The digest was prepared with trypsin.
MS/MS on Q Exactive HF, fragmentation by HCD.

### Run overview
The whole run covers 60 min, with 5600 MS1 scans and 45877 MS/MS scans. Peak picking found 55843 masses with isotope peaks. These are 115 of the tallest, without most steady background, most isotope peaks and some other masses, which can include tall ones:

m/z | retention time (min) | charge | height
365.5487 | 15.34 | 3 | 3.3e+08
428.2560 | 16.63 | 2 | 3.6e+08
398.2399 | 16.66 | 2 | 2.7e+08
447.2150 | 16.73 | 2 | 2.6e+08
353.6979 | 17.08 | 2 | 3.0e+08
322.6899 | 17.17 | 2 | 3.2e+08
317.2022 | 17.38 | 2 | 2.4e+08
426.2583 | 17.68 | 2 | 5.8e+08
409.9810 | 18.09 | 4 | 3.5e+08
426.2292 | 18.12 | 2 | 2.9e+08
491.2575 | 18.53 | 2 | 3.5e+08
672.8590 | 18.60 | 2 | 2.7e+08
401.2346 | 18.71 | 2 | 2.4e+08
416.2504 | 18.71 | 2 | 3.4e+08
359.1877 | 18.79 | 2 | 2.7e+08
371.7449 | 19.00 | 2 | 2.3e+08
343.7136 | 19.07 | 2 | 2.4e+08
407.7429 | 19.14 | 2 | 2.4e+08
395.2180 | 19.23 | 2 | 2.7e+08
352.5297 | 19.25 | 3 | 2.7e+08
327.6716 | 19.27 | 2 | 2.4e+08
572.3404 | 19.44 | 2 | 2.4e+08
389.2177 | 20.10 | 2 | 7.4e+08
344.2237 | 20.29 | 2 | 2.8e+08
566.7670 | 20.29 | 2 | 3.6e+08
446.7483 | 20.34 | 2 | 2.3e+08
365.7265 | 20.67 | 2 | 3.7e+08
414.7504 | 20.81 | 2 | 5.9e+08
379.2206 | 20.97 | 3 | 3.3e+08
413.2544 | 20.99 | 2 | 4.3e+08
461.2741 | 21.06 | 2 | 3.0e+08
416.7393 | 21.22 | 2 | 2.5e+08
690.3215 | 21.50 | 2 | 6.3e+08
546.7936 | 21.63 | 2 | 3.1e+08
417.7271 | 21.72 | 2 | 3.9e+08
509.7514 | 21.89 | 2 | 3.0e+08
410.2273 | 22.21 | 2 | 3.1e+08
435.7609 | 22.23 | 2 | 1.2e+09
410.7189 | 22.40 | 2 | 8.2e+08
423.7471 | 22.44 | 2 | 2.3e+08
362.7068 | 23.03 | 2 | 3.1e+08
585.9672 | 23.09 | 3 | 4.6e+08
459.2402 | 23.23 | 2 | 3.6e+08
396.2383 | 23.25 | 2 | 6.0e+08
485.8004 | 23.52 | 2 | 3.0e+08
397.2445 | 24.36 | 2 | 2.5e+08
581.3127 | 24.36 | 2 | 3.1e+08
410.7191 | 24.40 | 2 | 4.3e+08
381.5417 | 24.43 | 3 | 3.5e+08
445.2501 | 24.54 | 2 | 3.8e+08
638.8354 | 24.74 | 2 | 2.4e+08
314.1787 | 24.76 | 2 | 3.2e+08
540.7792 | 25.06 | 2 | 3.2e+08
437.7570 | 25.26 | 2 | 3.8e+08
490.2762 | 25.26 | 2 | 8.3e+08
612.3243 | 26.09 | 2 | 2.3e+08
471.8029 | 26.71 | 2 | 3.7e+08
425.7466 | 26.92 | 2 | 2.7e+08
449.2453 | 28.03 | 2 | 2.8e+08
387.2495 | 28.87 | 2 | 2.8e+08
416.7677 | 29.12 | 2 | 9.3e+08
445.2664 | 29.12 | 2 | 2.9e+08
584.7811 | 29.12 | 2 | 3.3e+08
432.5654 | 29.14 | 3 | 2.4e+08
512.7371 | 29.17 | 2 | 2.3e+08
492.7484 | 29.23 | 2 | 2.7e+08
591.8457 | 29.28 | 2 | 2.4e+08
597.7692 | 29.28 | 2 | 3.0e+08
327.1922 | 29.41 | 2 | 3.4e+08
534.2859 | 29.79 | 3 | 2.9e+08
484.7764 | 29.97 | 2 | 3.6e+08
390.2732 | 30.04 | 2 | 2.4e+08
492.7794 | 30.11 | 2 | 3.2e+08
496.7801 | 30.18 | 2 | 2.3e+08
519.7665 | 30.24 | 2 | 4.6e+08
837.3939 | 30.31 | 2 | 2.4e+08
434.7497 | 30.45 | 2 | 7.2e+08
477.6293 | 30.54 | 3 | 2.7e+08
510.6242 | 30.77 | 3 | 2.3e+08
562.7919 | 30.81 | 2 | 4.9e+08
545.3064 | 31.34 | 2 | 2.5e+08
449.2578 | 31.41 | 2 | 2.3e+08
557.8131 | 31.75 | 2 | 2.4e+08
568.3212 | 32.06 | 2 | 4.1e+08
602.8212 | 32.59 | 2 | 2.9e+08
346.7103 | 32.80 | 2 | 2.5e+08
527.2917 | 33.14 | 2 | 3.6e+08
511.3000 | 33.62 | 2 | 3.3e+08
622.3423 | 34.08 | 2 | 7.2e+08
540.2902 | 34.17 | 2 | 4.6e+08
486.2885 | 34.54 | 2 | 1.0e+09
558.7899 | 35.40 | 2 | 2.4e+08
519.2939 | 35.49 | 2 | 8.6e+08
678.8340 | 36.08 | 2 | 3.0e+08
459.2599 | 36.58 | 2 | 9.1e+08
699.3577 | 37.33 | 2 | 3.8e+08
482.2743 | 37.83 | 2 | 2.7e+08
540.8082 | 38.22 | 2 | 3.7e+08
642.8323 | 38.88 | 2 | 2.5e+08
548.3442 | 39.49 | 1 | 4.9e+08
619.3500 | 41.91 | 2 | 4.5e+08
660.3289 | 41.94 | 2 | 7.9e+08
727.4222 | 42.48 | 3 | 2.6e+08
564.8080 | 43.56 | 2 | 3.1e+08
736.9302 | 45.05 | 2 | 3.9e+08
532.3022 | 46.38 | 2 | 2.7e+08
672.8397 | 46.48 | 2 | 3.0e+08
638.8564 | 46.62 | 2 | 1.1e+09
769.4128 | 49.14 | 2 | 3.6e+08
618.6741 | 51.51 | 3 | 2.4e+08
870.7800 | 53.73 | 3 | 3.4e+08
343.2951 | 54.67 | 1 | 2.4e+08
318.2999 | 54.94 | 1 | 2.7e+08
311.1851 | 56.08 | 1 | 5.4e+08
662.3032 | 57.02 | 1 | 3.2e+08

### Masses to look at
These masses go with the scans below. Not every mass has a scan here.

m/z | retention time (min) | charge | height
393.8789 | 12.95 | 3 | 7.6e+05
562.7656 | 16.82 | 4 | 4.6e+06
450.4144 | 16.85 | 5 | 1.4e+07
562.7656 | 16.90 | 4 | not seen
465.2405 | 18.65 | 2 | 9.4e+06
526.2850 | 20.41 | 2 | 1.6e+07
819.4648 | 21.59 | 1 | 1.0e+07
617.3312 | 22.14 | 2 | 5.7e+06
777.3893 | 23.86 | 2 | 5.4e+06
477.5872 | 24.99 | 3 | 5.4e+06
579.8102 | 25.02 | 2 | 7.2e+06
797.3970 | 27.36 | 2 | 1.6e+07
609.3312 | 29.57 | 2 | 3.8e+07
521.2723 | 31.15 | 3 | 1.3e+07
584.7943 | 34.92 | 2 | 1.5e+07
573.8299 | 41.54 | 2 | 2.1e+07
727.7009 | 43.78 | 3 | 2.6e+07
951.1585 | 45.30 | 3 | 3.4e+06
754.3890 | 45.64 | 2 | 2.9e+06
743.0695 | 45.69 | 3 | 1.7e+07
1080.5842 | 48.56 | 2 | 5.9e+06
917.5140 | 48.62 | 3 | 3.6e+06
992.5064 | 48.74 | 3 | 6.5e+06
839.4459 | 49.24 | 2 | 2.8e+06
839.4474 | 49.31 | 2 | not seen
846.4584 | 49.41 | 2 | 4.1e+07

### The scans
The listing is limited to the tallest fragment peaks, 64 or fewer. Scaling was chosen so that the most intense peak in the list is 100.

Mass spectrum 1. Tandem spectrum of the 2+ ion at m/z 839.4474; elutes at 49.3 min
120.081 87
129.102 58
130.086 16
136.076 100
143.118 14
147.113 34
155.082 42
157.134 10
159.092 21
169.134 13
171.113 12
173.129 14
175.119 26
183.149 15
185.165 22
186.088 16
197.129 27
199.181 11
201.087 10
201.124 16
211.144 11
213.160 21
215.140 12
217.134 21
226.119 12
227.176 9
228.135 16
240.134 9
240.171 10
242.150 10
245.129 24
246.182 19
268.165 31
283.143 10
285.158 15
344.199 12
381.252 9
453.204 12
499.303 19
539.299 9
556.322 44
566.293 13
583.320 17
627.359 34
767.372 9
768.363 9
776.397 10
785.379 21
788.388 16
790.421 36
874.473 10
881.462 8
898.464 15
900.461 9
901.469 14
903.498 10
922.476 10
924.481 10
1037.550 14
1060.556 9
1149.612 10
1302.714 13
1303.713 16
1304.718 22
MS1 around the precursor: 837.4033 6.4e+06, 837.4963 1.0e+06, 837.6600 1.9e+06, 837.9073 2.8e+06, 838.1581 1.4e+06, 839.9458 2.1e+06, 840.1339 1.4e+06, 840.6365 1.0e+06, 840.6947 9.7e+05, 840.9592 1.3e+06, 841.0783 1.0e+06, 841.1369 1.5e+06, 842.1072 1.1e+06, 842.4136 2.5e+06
Labelled peaks: Imm-F at 120.081 | y1-H2O at 129.102 | y1 at 147.113 | y1-NH3 at 130.086 | b2 at 186.088 | y10 at 1149.612 | b3 at 283.143 | y8 at 922.476
Putative IDs:
#1 GQPFVVQELVDAFTK, fairly high
Looks chimeric with: QGVQGISDLITVPGIINLDFADVK [z=3] - y2 at 246.182 | b3 at 285.158 | b6 at 583.320 | b8 at 785.379 | b9 at 898.464

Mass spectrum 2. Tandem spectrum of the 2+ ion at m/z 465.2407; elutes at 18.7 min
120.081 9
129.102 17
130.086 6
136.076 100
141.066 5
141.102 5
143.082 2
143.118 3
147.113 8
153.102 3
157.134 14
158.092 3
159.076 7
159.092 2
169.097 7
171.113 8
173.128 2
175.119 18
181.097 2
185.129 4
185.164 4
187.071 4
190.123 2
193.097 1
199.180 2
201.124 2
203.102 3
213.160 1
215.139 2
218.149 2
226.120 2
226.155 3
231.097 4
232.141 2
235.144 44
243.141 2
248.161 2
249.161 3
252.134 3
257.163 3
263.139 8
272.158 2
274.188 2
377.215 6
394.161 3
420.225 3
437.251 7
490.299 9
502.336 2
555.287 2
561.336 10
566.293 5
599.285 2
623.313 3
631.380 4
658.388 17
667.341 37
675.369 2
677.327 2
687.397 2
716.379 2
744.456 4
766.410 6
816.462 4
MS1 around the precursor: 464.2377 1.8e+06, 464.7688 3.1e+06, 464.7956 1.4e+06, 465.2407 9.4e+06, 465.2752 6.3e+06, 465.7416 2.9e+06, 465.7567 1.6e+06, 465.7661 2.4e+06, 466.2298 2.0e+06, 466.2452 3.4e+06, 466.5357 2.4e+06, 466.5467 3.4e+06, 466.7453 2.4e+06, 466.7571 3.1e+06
Labelled peaks: Imm-Y at 136.076 | a2 at 235.144 | y5 at 667.341 | y1 at 175.119 | b2 at 263.139 | y3 at 437.251 | y6 at 766.410 | y4 at 566.293 | internal-TE at 231.097 | y1-NH3 at 158.092 | internal-TEY at 394.161 | y2-NH3 at 257.163 | internal-TE-CO at 203.102 | y3-NH3 at 420.225 | internal-VT-CO at 173.128 | y2 at 274.188 | internal-VT at 201.124
Putative IDs:
#1 YVTEYVR, high

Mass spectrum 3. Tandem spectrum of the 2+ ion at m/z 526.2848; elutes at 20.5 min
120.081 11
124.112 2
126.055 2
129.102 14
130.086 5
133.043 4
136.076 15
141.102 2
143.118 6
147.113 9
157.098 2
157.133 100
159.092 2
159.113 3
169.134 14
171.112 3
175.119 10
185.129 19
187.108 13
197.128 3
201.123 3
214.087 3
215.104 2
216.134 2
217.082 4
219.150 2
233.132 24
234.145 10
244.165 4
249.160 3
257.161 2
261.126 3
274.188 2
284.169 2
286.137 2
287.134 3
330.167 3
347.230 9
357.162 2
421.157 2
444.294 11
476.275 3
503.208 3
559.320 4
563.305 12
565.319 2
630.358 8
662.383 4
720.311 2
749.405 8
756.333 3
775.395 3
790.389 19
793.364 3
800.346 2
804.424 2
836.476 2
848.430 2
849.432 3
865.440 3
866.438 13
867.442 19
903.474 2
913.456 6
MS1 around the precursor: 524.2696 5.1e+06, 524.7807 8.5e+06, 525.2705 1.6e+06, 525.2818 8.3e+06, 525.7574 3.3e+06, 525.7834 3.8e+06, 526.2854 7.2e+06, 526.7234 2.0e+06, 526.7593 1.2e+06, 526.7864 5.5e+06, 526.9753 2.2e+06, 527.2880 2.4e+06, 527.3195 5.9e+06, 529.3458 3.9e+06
Labelled peaks: a2 at 157.133 | b2 at 185.129 | y1-H2O at 129.102 | y5 at 563.305 | y2 at 234.145 | y1 at 147.113 | y3 at 347.230 | y7 at 749.405 | y1-NH3 at 130.086 | internal-SEL at 330.167 | y4 at 476.275 | y2-H2O at 216.134
Putative IDs:
#1 AIDSVSELSK with an M+3 precursor, high

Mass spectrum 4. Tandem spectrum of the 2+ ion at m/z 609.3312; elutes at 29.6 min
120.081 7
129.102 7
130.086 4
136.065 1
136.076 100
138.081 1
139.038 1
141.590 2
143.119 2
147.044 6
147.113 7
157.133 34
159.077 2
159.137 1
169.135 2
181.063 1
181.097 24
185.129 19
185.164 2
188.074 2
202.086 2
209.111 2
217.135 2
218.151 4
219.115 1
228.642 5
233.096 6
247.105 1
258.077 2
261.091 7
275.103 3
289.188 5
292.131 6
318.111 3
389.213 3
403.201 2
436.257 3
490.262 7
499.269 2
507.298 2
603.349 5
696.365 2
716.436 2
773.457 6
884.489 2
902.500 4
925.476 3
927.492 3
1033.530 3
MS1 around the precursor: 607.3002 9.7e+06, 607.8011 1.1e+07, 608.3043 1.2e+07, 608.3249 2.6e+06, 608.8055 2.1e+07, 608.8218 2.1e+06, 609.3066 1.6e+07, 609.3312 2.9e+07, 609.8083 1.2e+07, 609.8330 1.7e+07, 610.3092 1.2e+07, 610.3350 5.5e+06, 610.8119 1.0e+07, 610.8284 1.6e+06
Labelled peaks: a2 at 157.133 | b2 at 185.129 | y1 at 147.113 | y4 at 490.262 | y1-H2O at 129.102 | y7 at 773.457 | y5 at 603.349 | y8 at 902.500 | y1-NH3 at 130.086 | y3 at 389.213 | internal-MEG at 318.111 | y9 at 1033.530 | b9-H2O at 925.476 | y8-H2O at 884.489 | y6 at 716.436
Putative IDs:
#1 ALMEGILTNQK, high

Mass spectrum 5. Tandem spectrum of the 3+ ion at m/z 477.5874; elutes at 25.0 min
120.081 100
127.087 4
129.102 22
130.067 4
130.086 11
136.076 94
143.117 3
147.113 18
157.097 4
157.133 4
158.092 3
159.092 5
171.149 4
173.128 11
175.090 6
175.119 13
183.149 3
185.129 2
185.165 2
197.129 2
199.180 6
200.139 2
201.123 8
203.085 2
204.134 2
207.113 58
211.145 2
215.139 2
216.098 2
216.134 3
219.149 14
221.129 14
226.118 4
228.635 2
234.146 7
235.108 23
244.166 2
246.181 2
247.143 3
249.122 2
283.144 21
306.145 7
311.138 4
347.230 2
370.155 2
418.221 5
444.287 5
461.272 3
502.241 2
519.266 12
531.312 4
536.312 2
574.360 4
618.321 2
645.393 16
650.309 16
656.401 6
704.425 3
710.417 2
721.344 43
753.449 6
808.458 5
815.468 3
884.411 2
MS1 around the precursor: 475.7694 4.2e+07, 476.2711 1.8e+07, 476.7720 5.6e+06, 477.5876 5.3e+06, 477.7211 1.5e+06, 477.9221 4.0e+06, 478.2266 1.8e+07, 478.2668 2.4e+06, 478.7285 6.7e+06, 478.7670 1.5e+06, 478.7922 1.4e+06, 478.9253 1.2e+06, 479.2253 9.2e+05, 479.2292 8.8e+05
Labelled peaks: Imm-F at 120.081 | y1-H2O at 129.102 | y1 at 147.113 | a2 at 219.149 | y1-NH3 at 130.086 | y2 at 234.146 | y4 at 444.287 | y5 at 531.312 | b2 at 247.143 | y8 at 815.468 | y2-H2O at 216.134 | y3 at 347.230 | internal-TMH at 370.155
Putative IDs:
#1 VFTMHNAVSPLSK, high
Looks chimeric with: AYAMTGWR [z=2] - y1 at 175.119 | b2 at 235.108 | b3 at 306.145 | y3 at 418.221 | y4 at 519.266 | y5 at 650.309 | y6 at 721.344 | y7 at 884.411

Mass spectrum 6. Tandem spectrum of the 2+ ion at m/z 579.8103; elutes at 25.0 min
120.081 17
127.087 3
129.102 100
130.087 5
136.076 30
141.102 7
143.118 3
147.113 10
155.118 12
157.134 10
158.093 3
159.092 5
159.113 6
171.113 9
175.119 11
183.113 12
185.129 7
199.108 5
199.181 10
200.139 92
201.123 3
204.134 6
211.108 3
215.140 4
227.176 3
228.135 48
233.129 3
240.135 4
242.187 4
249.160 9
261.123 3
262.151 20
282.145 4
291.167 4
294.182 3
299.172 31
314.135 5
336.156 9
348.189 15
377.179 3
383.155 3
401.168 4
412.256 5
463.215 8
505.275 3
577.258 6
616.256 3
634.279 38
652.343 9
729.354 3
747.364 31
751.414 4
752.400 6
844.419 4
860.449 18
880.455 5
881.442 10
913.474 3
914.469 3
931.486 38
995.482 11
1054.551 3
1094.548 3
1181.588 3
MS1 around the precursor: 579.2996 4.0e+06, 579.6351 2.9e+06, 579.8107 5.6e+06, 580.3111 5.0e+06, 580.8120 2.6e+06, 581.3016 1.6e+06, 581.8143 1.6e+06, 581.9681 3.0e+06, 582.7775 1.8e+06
Labelled peaks: y1-H2O at 129.102 | a2 at 200.139 | b2 at 228.135 | y7 at 634.279 | y10 at 931.486 | b3 at 299.172 | y8 at 747.364 | y9 at 860.449 | y4 at 348.189 | b11-NH3 at 995.482 | internal-LL-CO at 199.181 | y1 at 147.113 | internal-IA-CO at 157.134 | internal-LG at 171.113 | y5 at 463.215 | internal-IA at 185.129 | y2 at 204.134 | y6 at 577.258 | b4 at 412.256 | y1-NH3 at 130.087 | y3 at 291.167 | b3-NH3 at 282.145 | y8-H2O at 729.354 | b2-NH3 at 211.108 | internal-LL at 227.176 | internal-LG-CO at 143.118 | y10-H2O at 913.474
Putative IDs:
#1 NIALLGNDGSGK, high

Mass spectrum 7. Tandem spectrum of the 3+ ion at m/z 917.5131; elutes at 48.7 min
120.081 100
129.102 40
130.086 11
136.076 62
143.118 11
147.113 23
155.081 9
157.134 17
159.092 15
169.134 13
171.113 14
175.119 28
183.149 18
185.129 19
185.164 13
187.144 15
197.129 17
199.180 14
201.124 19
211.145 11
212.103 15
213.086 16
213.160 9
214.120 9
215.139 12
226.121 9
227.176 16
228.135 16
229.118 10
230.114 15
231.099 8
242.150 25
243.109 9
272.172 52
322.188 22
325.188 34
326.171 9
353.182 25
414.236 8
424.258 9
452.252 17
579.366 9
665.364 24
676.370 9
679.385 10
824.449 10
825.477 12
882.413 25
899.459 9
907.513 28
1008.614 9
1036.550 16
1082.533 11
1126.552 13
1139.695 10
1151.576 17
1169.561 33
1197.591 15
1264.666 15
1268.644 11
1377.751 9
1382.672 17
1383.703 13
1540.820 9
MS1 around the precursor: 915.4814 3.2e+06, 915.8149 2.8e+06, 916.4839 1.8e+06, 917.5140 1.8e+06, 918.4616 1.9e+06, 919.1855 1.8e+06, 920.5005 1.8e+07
Labelled peaks: Imm-Y at 136.076 | y1 at 175.119 | y8 at 907.513 | b2 at 185.129 | a2 at 157.134 | y10 at 1151.576 | y9 at 1036.550 | y11 at 1264.666 | b9-NH3 at 824.449 | y13 at 1540.820 | y12 at 1377.751 | b4 at 414.236
Putative IDs:
#1 LATQIGSGLVGVLYILDEPSIGLHQR with an M+1 precursor, fairly high

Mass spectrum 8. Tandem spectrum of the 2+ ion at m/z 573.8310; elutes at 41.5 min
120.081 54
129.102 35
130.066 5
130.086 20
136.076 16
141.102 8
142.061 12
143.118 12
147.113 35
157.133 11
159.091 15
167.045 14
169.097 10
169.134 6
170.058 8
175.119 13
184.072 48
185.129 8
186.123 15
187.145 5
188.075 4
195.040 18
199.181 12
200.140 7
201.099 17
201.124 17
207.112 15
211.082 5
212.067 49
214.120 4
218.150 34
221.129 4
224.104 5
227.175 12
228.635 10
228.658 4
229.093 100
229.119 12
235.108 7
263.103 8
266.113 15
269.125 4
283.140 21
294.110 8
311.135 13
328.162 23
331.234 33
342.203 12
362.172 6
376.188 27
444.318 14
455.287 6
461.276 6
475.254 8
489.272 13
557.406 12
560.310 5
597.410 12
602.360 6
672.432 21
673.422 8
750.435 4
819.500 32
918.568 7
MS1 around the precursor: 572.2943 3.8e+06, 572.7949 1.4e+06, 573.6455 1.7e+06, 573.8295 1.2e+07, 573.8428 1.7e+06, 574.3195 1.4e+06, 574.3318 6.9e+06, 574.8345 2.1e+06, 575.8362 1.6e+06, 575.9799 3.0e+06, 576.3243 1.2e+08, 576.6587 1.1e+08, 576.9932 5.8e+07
Labelled peaks: b2 at 229.093 | Imm-F at 120.081 | b2-NH3 at 212.067 | y1-H2O at 129.102 | y1 at 147.113 | y2 at 218.150 | y3 at 331.234 | y7 at 819.500 | internal-FDI at 376.188 | b3 at 328.162 | y6 at 672.432 | y1-NH3 at 130.086 | a2 at 201.099 | y2-NH3 at 201.124 | internal-NV-CO at 186.123 | y4 at 444.318 | internal-FDII at 489.272 | b3-NH3 at 311.135 | internal-II at 227.175 | internal-DII at 342.203 | internal-DI at 229.119 | internal-II-CO at 199.181 | y5 at 557.406 | internal-LA-CO at 157.133 | internal-VFDI at 475.254 | internal-FD at 263.103 | internal-LA at 185.129 | y2-H2O at 200.140 | y8 at 918.568 | internal-FD-CO at 235.108 | internal-VFD at 362.172 | internal-DIIL at 455.287 | b2-H2O at 211.082 | internal-NV at 214.120
Putative IDs:
#1 NNVFDIILAK, high

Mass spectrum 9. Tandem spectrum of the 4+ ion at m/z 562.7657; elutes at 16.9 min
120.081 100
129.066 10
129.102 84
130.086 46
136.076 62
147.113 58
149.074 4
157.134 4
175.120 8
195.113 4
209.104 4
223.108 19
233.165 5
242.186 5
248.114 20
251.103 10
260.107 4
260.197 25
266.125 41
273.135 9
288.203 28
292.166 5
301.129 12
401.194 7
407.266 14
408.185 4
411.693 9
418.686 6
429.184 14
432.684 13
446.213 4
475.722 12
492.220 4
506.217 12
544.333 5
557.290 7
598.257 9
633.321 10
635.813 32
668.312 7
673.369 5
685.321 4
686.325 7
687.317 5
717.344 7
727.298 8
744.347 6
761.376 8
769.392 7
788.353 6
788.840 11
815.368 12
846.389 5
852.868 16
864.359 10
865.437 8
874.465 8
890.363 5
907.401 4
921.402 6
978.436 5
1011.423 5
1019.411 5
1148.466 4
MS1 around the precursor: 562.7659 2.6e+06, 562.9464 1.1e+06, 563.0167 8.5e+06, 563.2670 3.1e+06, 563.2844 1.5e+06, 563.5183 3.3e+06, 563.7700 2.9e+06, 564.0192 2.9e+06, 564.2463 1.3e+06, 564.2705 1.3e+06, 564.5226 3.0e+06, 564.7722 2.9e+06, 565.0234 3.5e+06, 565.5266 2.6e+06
Labelled peaks: Imm-F at 120.081 | y1-H2O at 129.102 | Imm-Y at 136.076 | y1 at 147.113 | y1-NH3 at 130.086 | b3 at 266.125 | y10++ at 635.813 | y2 at 260.197 | b3-H2O at 248.114 | b14++ at 852.868 | b4 at 429.184 | y3 at 407.266 | internal-HY at 301.129 | b7 at 815.368 | b2 at 129.066 | internal-PNRDD at 598.257 | internal-HY-CO at 273.135 | internal-PNRDDE at 727.298 | b6-H2O at 668.312 | b6 at 686.325 | a4 at 401.194 | y11++ at 717.344 | b15++ at 921.402 | b13++ at 788.353 | y5 at 673.369 | internal-YK at 292.166 | y13++ at 846.389 | y2-H2O at 242.186 | b8 at 978.436 | internal-AH at 209.104 | b7++ at 408.185
Putative IDs:
#1 GAHYKEEYPNRDDEHFLK, high

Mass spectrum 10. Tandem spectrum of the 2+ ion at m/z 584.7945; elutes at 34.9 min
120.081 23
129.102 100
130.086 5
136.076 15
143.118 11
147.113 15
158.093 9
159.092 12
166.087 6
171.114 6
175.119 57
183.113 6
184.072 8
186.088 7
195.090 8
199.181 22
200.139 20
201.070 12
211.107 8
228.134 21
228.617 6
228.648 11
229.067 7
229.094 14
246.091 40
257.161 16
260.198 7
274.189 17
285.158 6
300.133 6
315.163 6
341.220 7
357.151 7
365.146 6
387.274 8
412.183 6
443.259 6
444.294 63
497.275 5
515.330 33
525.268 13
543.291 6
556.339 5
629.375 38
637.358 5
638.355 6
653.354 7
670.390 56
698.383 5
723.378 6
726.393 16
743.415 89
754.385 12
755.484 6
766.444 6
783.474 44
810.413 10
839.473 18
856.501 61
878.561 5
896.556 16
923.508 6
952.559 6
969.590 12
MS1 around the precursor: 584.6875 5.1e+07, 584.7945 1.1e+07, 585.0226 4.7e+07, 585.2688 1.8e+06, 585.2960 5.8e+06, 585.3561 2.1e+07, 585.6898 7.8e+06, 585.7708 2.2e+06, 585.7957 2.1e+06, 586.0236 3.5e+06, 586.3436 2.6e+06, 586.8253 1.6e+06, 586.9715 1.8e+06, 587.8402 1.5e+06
Labelled peaks: y1-H2O at 129.102 | b2 at 246.091 | Imm-Y at 136.076 | y1 at 147.113 | Imm-W at 159.092 | y6 at 810.413 | y2 at 260.198 | b2-NH3 at 229.067 | y7 at 923.508 | y5 at 723.378 | y4-NH3 at 543.291 | y1-NH3 at 130.086
Putative IDs:
#1 MNISYNWLK, fairly high
Looks chimeric with: LKGSGLNLLINNAGIVR [z=3] - y1 at 175.119 | y2 at 274.189 | y3 at 387.274 | b5 at 443.259 | y4 at 444.294 | y5 at 515.330 | y6 at 629.375 | b7 at 670.390 | y7 at 743.415 | b8 at 783.474 | y8 at 856.501 | b9 at 896.556 | y9 at 969.590

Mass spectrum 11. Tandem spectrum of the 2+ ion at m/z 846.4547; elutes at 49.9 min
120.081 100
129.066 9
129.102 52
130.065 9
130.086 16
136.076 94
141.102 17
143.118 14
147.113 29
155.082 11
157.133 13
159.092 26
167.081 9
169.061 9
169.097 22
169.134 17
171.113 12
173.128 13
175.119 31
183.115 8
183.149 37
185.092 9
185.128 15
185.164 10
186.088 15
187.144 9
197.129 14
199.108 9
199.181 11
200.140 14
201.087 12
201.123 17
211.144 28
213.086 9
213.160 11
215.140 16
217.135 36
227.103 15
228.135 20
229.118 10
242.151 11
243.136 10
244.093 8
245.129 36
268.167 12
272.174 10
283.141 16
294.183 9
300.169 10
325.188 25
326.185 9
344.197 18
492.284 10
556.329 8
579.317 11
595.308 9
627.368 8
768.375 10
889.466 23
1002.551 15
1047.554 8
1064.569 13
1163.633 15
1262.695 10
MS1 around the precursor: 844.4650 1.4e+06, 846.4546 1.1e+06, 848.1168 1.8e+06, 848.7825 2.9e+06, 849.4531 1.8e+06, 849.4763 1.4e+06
Labelled peaks: -
Putative IDs: no peptide assigned

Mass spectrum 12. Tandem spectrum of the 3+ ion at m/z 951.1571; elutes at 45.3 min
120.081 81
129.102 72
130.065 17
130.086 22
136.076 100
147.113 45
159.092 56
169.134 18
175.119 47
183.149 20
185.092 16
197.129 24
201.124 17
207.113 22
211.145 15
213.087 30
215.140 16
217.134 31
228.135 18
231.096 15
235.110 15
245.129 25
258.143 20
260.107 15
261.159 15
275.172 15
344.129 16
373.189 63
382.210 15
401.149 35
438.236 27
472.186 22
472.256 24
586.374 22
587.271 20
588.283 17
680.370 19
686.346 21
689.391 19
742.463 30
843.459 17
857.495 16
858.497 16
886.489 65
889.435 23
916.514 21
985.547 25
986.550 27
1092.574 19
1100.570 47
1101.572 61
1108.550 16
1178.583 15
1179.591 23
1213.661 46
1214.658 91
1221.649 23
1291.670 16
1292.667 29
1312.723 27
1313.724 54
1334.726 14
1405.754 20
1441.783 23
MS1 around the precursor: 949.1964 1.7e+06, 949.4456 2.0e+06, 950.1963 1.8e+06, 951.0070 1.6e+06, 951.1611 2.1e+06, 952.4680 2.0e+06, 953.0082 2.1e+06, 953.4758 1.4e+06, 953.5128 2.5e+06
Labelled peaks: Imm-Y at 136.076 | Imm-F at 120.081 | y1-H2O at 129.102 | y15++ at 886.489 | internal-MGAL at 373.189 | y1 at 147.113 | b4-H2O at 401.149 | b2-H2O at 213.087 | y3 at 438.236 | y1-NH3 at 130.086 | b5-H2O at 472.186 | y2-NH3 at 258.143 | y5 at 680.370 | y9 at 1092.574 | b3-H2O at 344.129 | b2 at 231.096 | internal-MGA at 260.107 | y2 at 275.172
Putative IDs:
#1 ETMGALFTLDPRPLTDAEVLEIYQK with an M+1 precursor, fairly high

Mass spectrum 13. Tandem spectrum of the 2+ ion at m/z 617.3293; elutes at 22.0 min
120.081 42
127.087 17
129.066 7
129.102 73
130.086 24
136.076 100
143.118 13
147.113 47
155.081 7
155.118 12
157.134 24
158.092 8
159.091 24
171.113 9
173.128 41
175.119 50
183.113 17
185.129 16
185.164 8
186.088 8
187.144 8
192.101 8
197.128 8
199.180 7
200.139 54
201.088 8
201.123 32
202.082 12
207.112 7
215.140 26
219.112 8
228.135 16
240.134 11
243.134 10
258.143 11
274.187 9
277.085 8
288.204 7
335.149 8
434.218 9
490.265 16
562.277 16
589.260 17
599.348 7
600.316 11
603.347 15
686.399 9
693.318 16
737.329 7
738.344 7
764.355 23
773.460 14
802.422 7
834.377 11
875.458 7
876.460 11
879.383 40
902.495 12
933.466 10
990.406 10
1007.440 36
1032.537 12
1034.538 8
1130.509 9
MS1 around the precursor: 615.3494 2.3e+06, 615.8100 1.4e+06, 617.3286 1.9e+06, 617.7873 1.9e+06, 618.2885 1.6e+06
Against scan 4, this peptide measures about 16.00 Da heavier. Shared peaks include that scan's b2, y1, y4, y5, y7 and y8.
Labelled peaks: y1-H2O at 129.102 | y1 at 147.113 | y1-NH3 at 130.086 | a2 at 157.134 | y4 at 490.265 | b2 at 185.129 | y5 at 603.347 | y7 at 773.460 | y8 at 902.495 | y2-NH3 at 258.143
Putative IDs:
#1 ALM(ox)EGILTNQK, high

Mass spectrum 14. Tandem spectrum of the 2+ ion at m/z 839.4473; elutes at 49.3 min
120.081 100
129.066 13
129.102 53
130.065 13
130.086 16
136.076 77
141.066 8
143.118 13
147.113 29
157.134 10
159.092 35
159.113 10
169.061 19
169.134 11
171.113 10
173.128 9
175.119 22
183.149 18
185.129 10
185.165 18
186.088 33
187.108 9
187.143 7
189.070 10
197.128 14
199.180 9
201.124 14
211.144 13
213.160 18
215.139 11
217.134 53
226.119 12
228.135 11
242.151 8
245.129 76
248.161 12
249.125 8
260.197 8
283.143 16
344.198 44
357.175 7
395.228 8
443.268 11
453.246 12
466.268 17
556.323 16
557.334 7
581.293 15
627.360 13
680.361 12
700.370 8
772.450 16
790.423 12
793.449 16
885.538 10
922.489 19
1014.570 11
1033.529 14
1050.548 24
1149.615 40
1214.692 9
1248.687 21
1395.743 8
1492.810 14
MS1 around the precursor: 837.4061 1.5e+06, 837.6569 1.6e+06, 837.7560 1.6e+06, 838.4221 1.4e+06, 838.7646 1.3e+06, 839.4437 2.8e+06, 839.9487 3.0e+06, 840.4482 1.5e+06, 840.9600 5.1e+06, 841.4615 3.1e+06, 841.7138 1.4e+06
Same precursor as scan 1 and at about the same time. Recurring here: scan 1's b2, b3, y1, y8 and y10.
Labelled peaks: Imm-F at 120.081 | y1-H2O at 129.102 | internal-PFV at 344.198 | y10 at 1149.615 | b2 at 186.088 | y1 at 147.113 | y9 at 1050.548 | y11 at 1248.687 | b2-NH3 at 169.061 | y8 at 922.489 | y4 at 466.268 | b3 at 283.143 | y1-NH3 at 130.086 | y7 at 793.449 | y5 at 581.293 | y13 at 1492.810 | y9-NH3 at 1033.529 | y2 at 248.161 | y6 at 680.361 | internal-PFVV at 443.268 | internal-PFVVQE at 700.370 | y3 at 395.228 | y12 at 1395.743 | internal-VQE at 357.175
Putative IDs:
#1 GQPFVVQELVDAFTK, high

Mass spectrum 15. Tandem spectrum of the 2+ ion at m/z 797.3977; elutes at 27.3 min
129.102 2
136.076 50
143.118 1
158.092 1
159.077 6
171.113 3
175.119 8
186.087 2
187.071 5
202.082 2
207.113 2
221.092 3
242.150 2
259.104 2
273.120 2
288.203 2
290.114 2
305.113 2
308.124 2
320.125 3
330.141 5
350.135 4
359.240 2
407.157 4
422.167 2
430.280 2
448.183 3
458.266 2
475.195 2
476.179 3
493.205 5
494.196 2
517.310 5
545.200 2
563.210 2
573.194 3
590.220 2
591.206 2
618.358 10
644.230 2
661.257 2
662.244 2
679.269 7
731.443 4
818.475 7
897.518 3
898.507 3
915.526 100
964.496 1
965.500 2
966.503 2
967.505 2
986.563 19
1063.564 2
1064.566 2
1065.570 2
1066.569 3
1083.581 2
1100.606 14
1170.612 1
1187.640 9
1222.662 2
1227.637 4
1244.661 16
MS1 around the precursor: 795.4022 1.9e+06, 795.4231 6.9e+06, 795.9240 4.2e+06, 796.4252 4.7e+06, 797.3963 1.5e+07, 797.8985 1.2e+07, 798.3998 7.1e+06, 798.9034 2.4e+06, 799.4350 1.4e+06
Labelled peaks: y9 at 915.526 | Imm-Y at 136.076 | y10 at 986.563 | y13 at 1244.661 | y11 at 1100.606 | y6 at 618.358 | y12 at 1187.640 | y1 at 175.119 | b7 at 679.269 | y8 at 818.475 | a2 at 159.077 | b2 at 187.071 | y5 at 517.310 | internal-GSNA at 330.141 | b4 at 407.157 | y7 at 731.443 | b3 at 350.135 | y13-NH3 at 1227.637 | internal-YG at 221.092 | y9-H2O at 897.518 | b5-H2O at 476.179 | y9-NH3 at 898.507 | internal-GSN at 259.104 | b7-NH3 at 662.244 | y3 at 359.240 | internal-SN at 202.082 | b7-H2O at 661.257 | y2 at 288.203 | y4 at 430.280 | b6-NH3 at 591.206 | internal-NA at 186.087 | internal-YGSN at 422.167 | internal-YGS at 308.124 | y11-NH3 at 1083.581 | b6-H2O at 590.220 | internal-YGS-H2O at 290.114 | y9++ at 458.266 | internal-SNA at 273.120 | y1-NH3 at 158.092 | y12-NH3 at 1170.612
Putative IDs:
#1 DAYGSNAPSLTSAALR, high

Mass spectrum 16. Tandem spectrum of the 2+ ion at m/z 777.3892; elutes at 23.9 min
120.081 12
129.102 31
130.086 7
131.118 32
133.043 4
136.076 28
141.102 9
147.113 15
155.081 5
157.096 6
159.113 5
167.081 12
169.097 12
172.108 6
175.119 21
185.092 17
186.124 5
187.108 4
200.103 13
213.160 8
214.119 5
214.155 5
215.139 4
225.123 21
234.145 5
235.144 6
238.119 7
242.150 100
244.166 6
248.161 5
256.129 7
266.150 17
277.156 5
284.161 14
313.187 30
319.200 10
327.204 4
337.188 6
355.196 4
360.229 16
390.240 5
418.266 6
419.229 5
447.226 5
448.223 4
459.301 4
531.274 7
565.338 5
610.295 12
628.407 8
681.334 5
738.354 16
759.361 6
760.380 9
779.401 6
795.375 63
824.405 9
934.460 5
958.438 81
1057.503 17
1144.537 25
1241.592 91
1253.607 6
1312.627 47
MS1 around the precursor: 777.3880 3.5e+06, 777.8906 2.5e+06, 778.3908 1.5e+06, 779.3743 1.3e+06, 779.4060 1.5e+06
Labelled peaks: b2 at 242.150 | y13 at 1241.592 | y10 at 958.438 | y9 at 795.375 | y14 at 1312.627 | b3 at 313.187 | Imm-Y at 136.076 | y12 at 1144.537 | b2-NH3 at 225.123 | y1 at 175.119 | internal-PSV-H2O at 266.150 | internal-PS at 185.092 | y11 at 1057.503 | y8 at 738.354 | internal-PSV at 284.161 | internal-QA at 200.103 | internal-AP at 169.097 | internal-PS-H2O at 167.081 | y6 at 610.295 | internal-AP-CO at 141.102 | internal-APS-H2O at 238.119 | internal-APS at 256.129 | internal-QA-CO at 172.108 | internal-PS-CO at 157.096 | y7 at 681.334 | a2 at 214.155 | internal-SV-CO at 159.113 | internal-PSVY at 447.226 | internal-SV at 187.108 | internal-APSV at 355.196
Putative IDs:
#1 IQAPSVYGGAGGYGTR, high

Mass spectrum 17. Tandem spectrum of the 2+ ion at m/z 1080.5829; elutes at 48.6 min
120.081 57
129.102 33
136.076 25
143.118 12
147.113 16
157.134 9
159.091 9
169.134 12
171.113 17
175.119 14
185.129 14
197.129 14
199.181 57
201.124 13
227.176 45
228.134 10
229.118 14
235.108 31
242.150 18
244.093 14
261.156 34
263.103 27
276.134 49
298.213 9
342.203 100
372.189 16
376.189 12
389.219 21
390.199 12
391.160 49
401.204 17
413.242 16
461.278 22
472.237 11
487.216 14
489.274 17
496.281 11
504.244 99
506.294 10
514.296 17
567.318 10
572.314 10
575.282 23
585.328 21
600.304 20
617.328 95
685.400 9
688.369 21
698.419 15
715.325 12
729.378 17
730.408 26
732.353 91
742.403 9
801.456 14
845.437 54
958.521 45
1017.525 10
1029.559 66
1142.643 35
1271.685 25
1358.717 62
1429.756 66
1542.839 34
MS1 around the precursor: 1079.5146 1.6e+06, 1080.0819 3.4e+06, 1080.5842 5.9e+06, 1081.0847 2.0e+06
Labelled peaks: b3 at 342.203 | y4 at 504.244 | b5 at 617.328 | y6 at 732.353 | y9 at 1029.559 | y13 at 1429.756 | y12 at 1358.717 | Imm-F at 120.081 | a2 at 199.181 | y7 at 845.437 | internal-DFQ at 391.160 | internal-FQ at 276.134 | y8 at 958.521 | b2 at 227.176 | y10 at 1142.643 | b14 at 1542.839 | y2 at 261.156 | y1-H2O at 129.102 | internal-DF-CO at 235.108 | internal-DF at 263.103 | b6 at 730.408 | y11 at 1271.685 | a4 at 461.278 | internal-FQL at 389.219 | b5-NH3 at 600.304 | internal-QL at 242.150 | b4 at 489.274 | internal-LASE at 401.204 | y1 at 147.113 | internal-ALID at 413.242 | y3-H2O at 372.189 | y4-NH3 at 487.216 | internal-LD at 229.118 | internal-NE at 244.093 | b7 at 801.456 | internal-LA at 185.129 | internal-LD-CO at 201.124 | y3 at 390.199 | internal-LDF at 376.189 | y6-NH3 at 715.325 | internal-LN at 228.134 | b9 at 1017.525 | internal-IAL at 298.213 | internal-LA-CO at 157.134
Putative IDs:
#1 LLDFQLASEIALIDLNENK with an M+1 precursor, high

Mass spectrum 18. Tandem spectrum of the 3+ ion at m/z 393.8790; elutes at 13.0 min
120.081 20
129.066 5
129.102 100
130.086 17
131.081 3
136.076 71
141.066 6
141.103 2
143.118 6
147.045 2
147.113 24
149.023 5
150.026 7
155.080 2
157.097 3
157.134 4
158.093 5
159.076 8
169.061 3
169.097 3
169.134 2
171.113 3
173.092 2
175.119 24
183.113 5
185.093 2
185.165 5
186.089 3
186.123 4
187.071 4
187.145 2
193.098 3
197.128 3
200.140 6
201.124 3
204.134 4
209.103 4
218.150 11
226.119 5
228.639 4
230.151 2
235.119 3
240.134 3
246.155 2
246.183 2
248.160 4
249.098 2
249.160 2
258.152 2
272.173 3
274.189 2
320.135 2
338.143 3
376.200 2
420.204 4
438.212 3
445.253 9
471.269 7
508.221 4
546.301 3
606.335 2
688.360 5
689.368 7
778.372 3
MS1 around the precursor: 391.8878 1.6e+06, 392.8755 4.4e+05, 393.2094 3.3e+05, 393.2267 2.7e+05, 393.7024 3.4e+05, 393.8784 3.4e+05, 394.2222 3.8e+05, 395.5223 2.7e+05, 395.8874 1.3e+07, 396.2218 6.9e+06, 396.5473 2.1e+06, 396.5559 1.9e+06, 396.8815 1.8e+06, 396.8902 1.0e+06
Labelled peaks: -
Putative IDs: unknown

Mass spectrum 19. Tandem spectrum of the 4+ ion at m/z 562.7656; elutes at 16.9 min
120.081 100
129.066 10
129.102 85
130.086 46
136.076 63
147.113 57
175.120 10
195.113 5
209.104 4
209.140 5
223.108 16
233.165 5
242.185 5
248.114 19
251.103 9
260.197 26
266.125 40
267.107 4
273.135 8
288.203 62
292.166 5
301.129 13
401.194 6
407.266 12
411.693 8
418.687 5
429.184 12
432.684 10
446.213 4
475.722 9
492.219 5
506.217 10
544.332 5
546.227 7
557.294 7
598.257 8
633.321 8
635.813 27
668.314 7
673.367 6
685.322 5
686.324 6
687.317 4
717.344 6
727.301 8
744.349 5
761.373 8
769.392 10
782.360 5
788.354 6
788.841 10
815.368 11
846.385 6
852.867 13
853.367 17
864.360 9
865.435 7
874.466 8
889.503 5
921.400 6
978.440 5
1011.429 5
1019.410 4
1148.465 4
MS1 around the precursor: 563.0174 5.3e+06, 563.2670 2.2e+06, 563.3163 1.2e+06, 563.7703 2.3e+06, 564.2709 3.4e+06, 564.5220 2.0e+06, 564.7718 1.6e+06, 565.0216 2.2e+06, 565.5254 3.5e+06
The same precursor as scan 9 and at about the same time. Recurring here: scan 9's b15++, y1, y2, y3, y5, y10++, y11++ and y13++.
Labelled peaks: Imm-F at 120.081 | y1-H2O at 129.102 | Imm-Y at 136.076 | y1 at 147.113 | y1-NH3 at 130.086 | b3 at 266.125 | y10++ at 635.813 | y2 at 260.197 | b3-H2O at 248.114 | b14++ isotope at 853.367 | internal-HY at 301.129 | b14++ at 852.867 | y3 at 407.266 | b4 at 429.184 | b7 at 815.368 | b2 at 129.066 | internal-PNRDD at 598.257 | internal-HY-CO at 273.135 | internal-PNRDDE at 727.301 | b6-H2O at 668.314 | a4 at 401.194 | b6 at 686.324 | y11++ at 717.344 | y13++ at 846.385 | y5 at 673.367 | b15++ at 921.400 | internal-YK at 292.166 | b8 at 978.440 | y2-H2O at 242.185 | internal-AH at 209.104 | internal-EH at 267.107
Putative IDs:
#1 GAHYKEEYPNRDDEHFLK, high

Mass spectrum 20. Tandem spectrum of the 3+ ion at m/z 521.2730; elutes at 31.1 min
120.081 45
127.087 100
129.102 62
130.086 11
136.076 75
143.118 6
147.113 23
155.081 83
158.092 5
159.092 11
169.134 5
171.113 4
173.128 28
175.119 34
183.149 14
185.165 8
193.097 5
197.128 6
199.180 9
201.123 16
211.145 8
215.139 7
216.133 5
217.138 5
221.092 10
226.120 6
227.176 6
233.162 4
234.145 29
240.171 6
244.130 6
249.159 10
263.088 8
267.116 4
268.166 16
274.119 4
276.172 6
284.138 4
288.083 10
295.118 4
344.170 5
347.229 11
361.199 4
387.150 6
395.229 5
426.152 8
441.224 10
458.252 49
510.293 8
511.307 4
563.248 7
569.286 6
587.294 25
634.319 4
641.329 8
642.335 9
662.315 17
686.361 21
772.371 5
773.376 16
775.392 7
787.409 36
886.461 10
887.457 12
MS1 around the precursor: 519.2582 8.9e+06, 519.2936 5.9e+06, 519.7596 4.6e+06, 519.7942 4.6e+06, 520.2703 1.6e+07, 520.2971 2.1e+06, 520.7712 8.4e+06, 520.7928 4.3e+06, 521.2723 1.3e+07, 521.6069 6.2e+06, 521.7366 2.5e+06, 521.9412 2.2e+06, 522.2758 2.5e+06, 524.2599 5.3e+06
Labelled peaks: y3 at 458.252 | Imm-F at 120.081 | y6 at 787.409 | y1 at 175.119 | y4 at 587.294 | y5 at 686.361 | b6 at 662.315 | Imm-W at 159.092 | internal-DGD at 288.083 | y3-NH3 at 441.224 | b5 at 563.248 | b7 at 775.392 | internal-DGDV at 387.150 | y4-H2O at 569.286 | b2 at 276.172 | y1-NH3 at 158.092 | y2-NH3 at 344.170 | a6 at 634.319 | y2 at 361.199
Putative IDs:
#1 FKDGDVITVEPWR, high
Looks chimeric with: GPLMMYISK [z=2] - y1 at 147.113 | b2 at 155.081 | y2 at 234.145 | b3 at 268.166 | y3 at 347.229 | y4 at 510.293 | y5 at 641.329 | y6 at 772.371

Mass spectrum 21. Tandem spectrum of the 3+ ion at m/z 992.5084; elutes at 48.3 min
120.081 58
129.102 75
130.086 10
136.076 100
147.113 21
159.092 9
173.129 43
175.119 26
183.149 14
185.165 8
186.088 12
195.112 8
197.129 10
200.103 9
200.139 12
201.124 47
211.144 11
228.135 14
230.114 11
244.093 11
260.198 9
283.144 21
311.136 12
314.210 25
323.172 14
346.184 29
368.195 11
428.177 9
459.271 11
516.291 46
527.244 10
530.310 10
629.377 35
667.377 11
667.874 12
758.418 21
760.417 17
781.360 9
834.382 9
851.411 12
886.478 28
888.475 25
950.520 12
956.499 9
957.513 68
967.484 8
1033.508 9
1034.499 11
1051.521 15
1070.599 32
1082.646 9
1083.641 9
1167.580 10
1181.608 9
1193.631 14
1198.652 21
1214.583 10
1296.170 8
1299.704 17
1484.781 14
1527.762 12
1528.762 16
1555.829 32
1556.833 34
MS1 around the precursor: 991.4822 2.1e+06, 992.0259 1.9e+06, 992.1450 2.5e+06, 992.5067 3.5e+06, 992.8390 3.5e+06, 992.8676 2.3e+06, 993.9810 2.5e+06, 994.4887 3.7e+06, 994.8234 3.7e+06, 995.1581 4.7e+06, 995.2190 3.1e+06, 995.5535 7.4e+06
Labelled peaks: Imm-Y at 136.076 | y9 at 957.513 | Imm-F at 120.081 | internal-TV at 201.124 | y5 at 516.291 | internal-TV-CO at 173.129 | y6 at 629.377 | y10 at 1070.599 | y3 at 346.184 | y8 at 886.478 | y1 at 175.119 | internal-ITV at 314.210 | y11 at 1198.652 | y7 at 758.418 | a2 at 283.144 | y12 at 1299.704 | b9 at 1051.521 | y14 at 1484.781 | internal-NI at 228.135 | b7 at 851.411 | internal-NA at 186.088 | internal-NI-CO at 200.139 | b2 at 311.136 | internal-TQ at 230.114 | b9-NH3 at 1034.499 | y4 at 459.271 | b10 at 1214.583 | internal-AQ at 200.103 | b7-NH3 at 834.382 | b9-H2O at 1033.508
Putative IDs:
#1 YFAQNNITVYYINATQIAQEIGLGNR with an M+1 precursor, high

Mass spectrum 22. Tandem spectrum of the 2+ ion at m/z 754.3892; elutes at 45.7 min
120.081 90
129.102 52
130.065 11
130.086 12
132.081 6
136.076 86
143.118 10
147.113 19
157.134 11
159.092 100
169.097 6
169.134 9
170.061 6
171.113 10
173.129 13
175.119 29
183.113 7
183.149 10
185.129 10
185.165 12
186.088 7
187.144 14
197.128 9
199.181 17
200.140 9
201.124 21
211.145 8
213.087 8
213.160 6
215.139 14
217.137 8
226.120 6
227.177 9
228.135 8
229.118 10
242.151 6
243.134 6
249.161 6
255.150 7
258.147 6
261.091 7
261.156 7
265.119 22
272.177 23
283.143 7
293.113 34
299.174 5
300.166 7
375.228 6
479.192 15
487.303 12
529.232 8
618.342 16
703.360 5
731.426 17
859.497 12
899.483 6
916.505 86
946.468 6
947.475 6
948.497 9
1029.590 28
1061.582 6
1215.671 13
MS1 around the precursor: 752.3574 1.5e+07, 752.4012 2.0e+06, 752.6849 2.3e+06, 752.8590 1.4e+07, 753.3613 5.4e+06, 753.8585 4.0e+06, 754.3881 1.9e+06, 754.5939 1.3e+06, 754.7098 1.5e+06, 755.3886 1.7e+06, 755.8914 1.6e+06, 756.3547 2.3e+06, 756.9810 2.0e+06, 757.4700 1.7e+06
Labelled peaks: Imm-W at 159.092 | y9 at 916.505 | Imm-Y at 136.076 | b2 at 293.113 | y1 at 175.119 | y10 at 1029.590 | a2 at 265.119 | y7 at 731.426 | y6 at 618.342 | b3 at 479.192 | y11 at 1215.671 | y5 at 487.303 | internal-AL-CO at 157.134 | internal-IG-CO at 143.118 | internal-IG at 171.113 | internal-AL at 185.129 | internal-GQ at 186.088 | internal-QL at 242.151 | y9-NH3 at 899.483 | internal-IGQ at 299.174
Putative IDs:
#1 YEWIGQLMGAALR, medium
#2 YEWIGQIMGAALR, very low
The sequence fits with Ile and with Leu.

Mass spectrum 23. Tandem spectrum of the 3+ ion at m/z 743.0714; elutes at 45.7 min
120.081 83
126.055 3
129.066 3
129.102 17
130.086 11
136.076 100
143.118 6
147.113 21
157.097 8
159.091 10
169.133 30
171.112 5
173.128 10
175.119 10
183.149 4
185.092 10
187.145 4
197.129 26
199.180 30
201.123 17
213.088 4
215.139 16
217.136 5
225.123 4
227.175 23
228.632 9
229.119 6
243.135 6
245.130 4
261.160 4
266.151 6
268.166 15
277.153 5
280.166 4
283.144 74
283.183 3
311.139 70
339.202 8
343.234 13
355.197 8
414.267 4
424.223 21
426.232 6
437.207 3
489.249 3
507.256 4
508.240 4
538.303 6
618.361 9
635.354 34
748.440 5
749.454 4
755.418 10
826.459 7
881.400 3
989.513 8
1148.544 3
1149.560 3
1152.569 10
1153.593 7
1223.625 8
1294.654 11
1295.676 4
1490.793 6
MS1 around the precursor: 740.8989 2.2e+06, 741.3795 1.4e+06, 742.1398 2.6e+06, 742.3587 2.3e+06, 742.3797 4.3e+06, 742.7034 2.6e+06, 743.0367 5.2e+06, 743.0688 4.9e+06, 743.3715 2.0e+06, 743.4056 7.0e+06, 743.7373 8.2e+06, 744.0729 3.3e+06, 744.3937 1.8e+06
Labelled peaks: Imm-Y at 136.076 | Imm-F at 120.081 | a2 at 283.144 | b2 at 311.139 | internal-PV-CO at 169.133 | internal-II-CO at 199.180 | internal-PV at 197.129 | internal-II at 227.175 | y1 at 147.113 | b3 at 424.223 | y1-H2O at 129.102 | internal-LS at 201.123 | internal-PVA at 268.166 | y3 at 343.234 | y12 at 1294.654 | y1-NH3 at 130.086 | internal-SP at 185.092 | y10 at 1152.569 | internal-LS-CO at 173.128 | y7 at 755.418 | y6 at 618.361 | internal-SPVA at 355.197 | y9 at 989.513 | internal-SP-CO at 157.097 | y11 at 1223.625 | internal-PVAA at 339.202 | y8 at 826.459 | internal-VA-CO at 143.118 | y14 at 1490.793 | internal-VA at 171.112 | internal-YI at 277.153 | y4 at 414.267
Putative IDs:
#1 FYIILSPVAAYYAHGFAPVK, high

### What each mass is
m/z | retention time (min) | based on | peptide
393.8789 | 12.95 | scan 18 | unknown
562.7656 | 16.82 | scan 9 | GAHYKEEYPNRDDEHFLK
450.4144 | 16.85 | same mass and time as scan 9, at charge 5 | GAHYKEEYPNRDDEHFLK
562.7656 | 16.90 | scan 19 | GAHYKEEYPNRDDEHFLK
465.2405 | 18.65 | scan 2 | YVTEYVR
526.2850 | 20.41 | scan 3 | AIDSVSELSK with an M+3 precursor
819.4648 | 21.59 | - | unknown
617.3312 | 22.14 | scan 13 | ALM(ox)EGILTNQK
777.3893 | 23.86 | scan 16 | IQAPSVYGGAGGYGTR
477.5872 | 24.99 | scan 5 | VFTMHNAVSPLSK
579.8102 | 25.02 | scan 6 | NIALLGNDGSGK
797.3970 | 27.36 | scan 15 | DAYGSNAPSLTSAALR
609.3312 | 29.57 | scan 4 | ALMEGILTNQK
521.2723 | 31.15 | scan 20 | FKDGDVITVEPWR
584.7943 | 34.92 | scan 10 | MNISYNWLK
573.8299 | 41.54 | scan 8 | NNVFDIILAK
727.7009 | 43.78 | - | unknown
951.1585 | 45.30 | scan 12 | ETMGALFTLDPRPLTDAEVLEIYQK with an M+1 precursor
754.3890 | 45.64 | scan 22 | YEWIGQLMGAALR (I or L uncertain)
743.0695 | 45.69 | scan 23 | FYIILSPVAAYYAHGFAPVK
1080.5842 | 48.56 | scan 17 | LLDFQLASEIALIDLNENK with an M+1 precursor
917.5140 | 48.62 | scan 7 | LATQIGSGLVGVLYILDEPSIGLHQR with an M+1 precursor
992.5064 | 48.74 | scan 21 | YFAQNNITVYYINATQIAQEIGLGNR with an M+1 precursor
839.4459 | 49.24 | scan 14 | GQPFVVQELVDAFTK
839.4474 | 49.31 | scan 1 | GQPFVVQELVDAFTK
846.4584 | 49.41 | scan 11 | unknown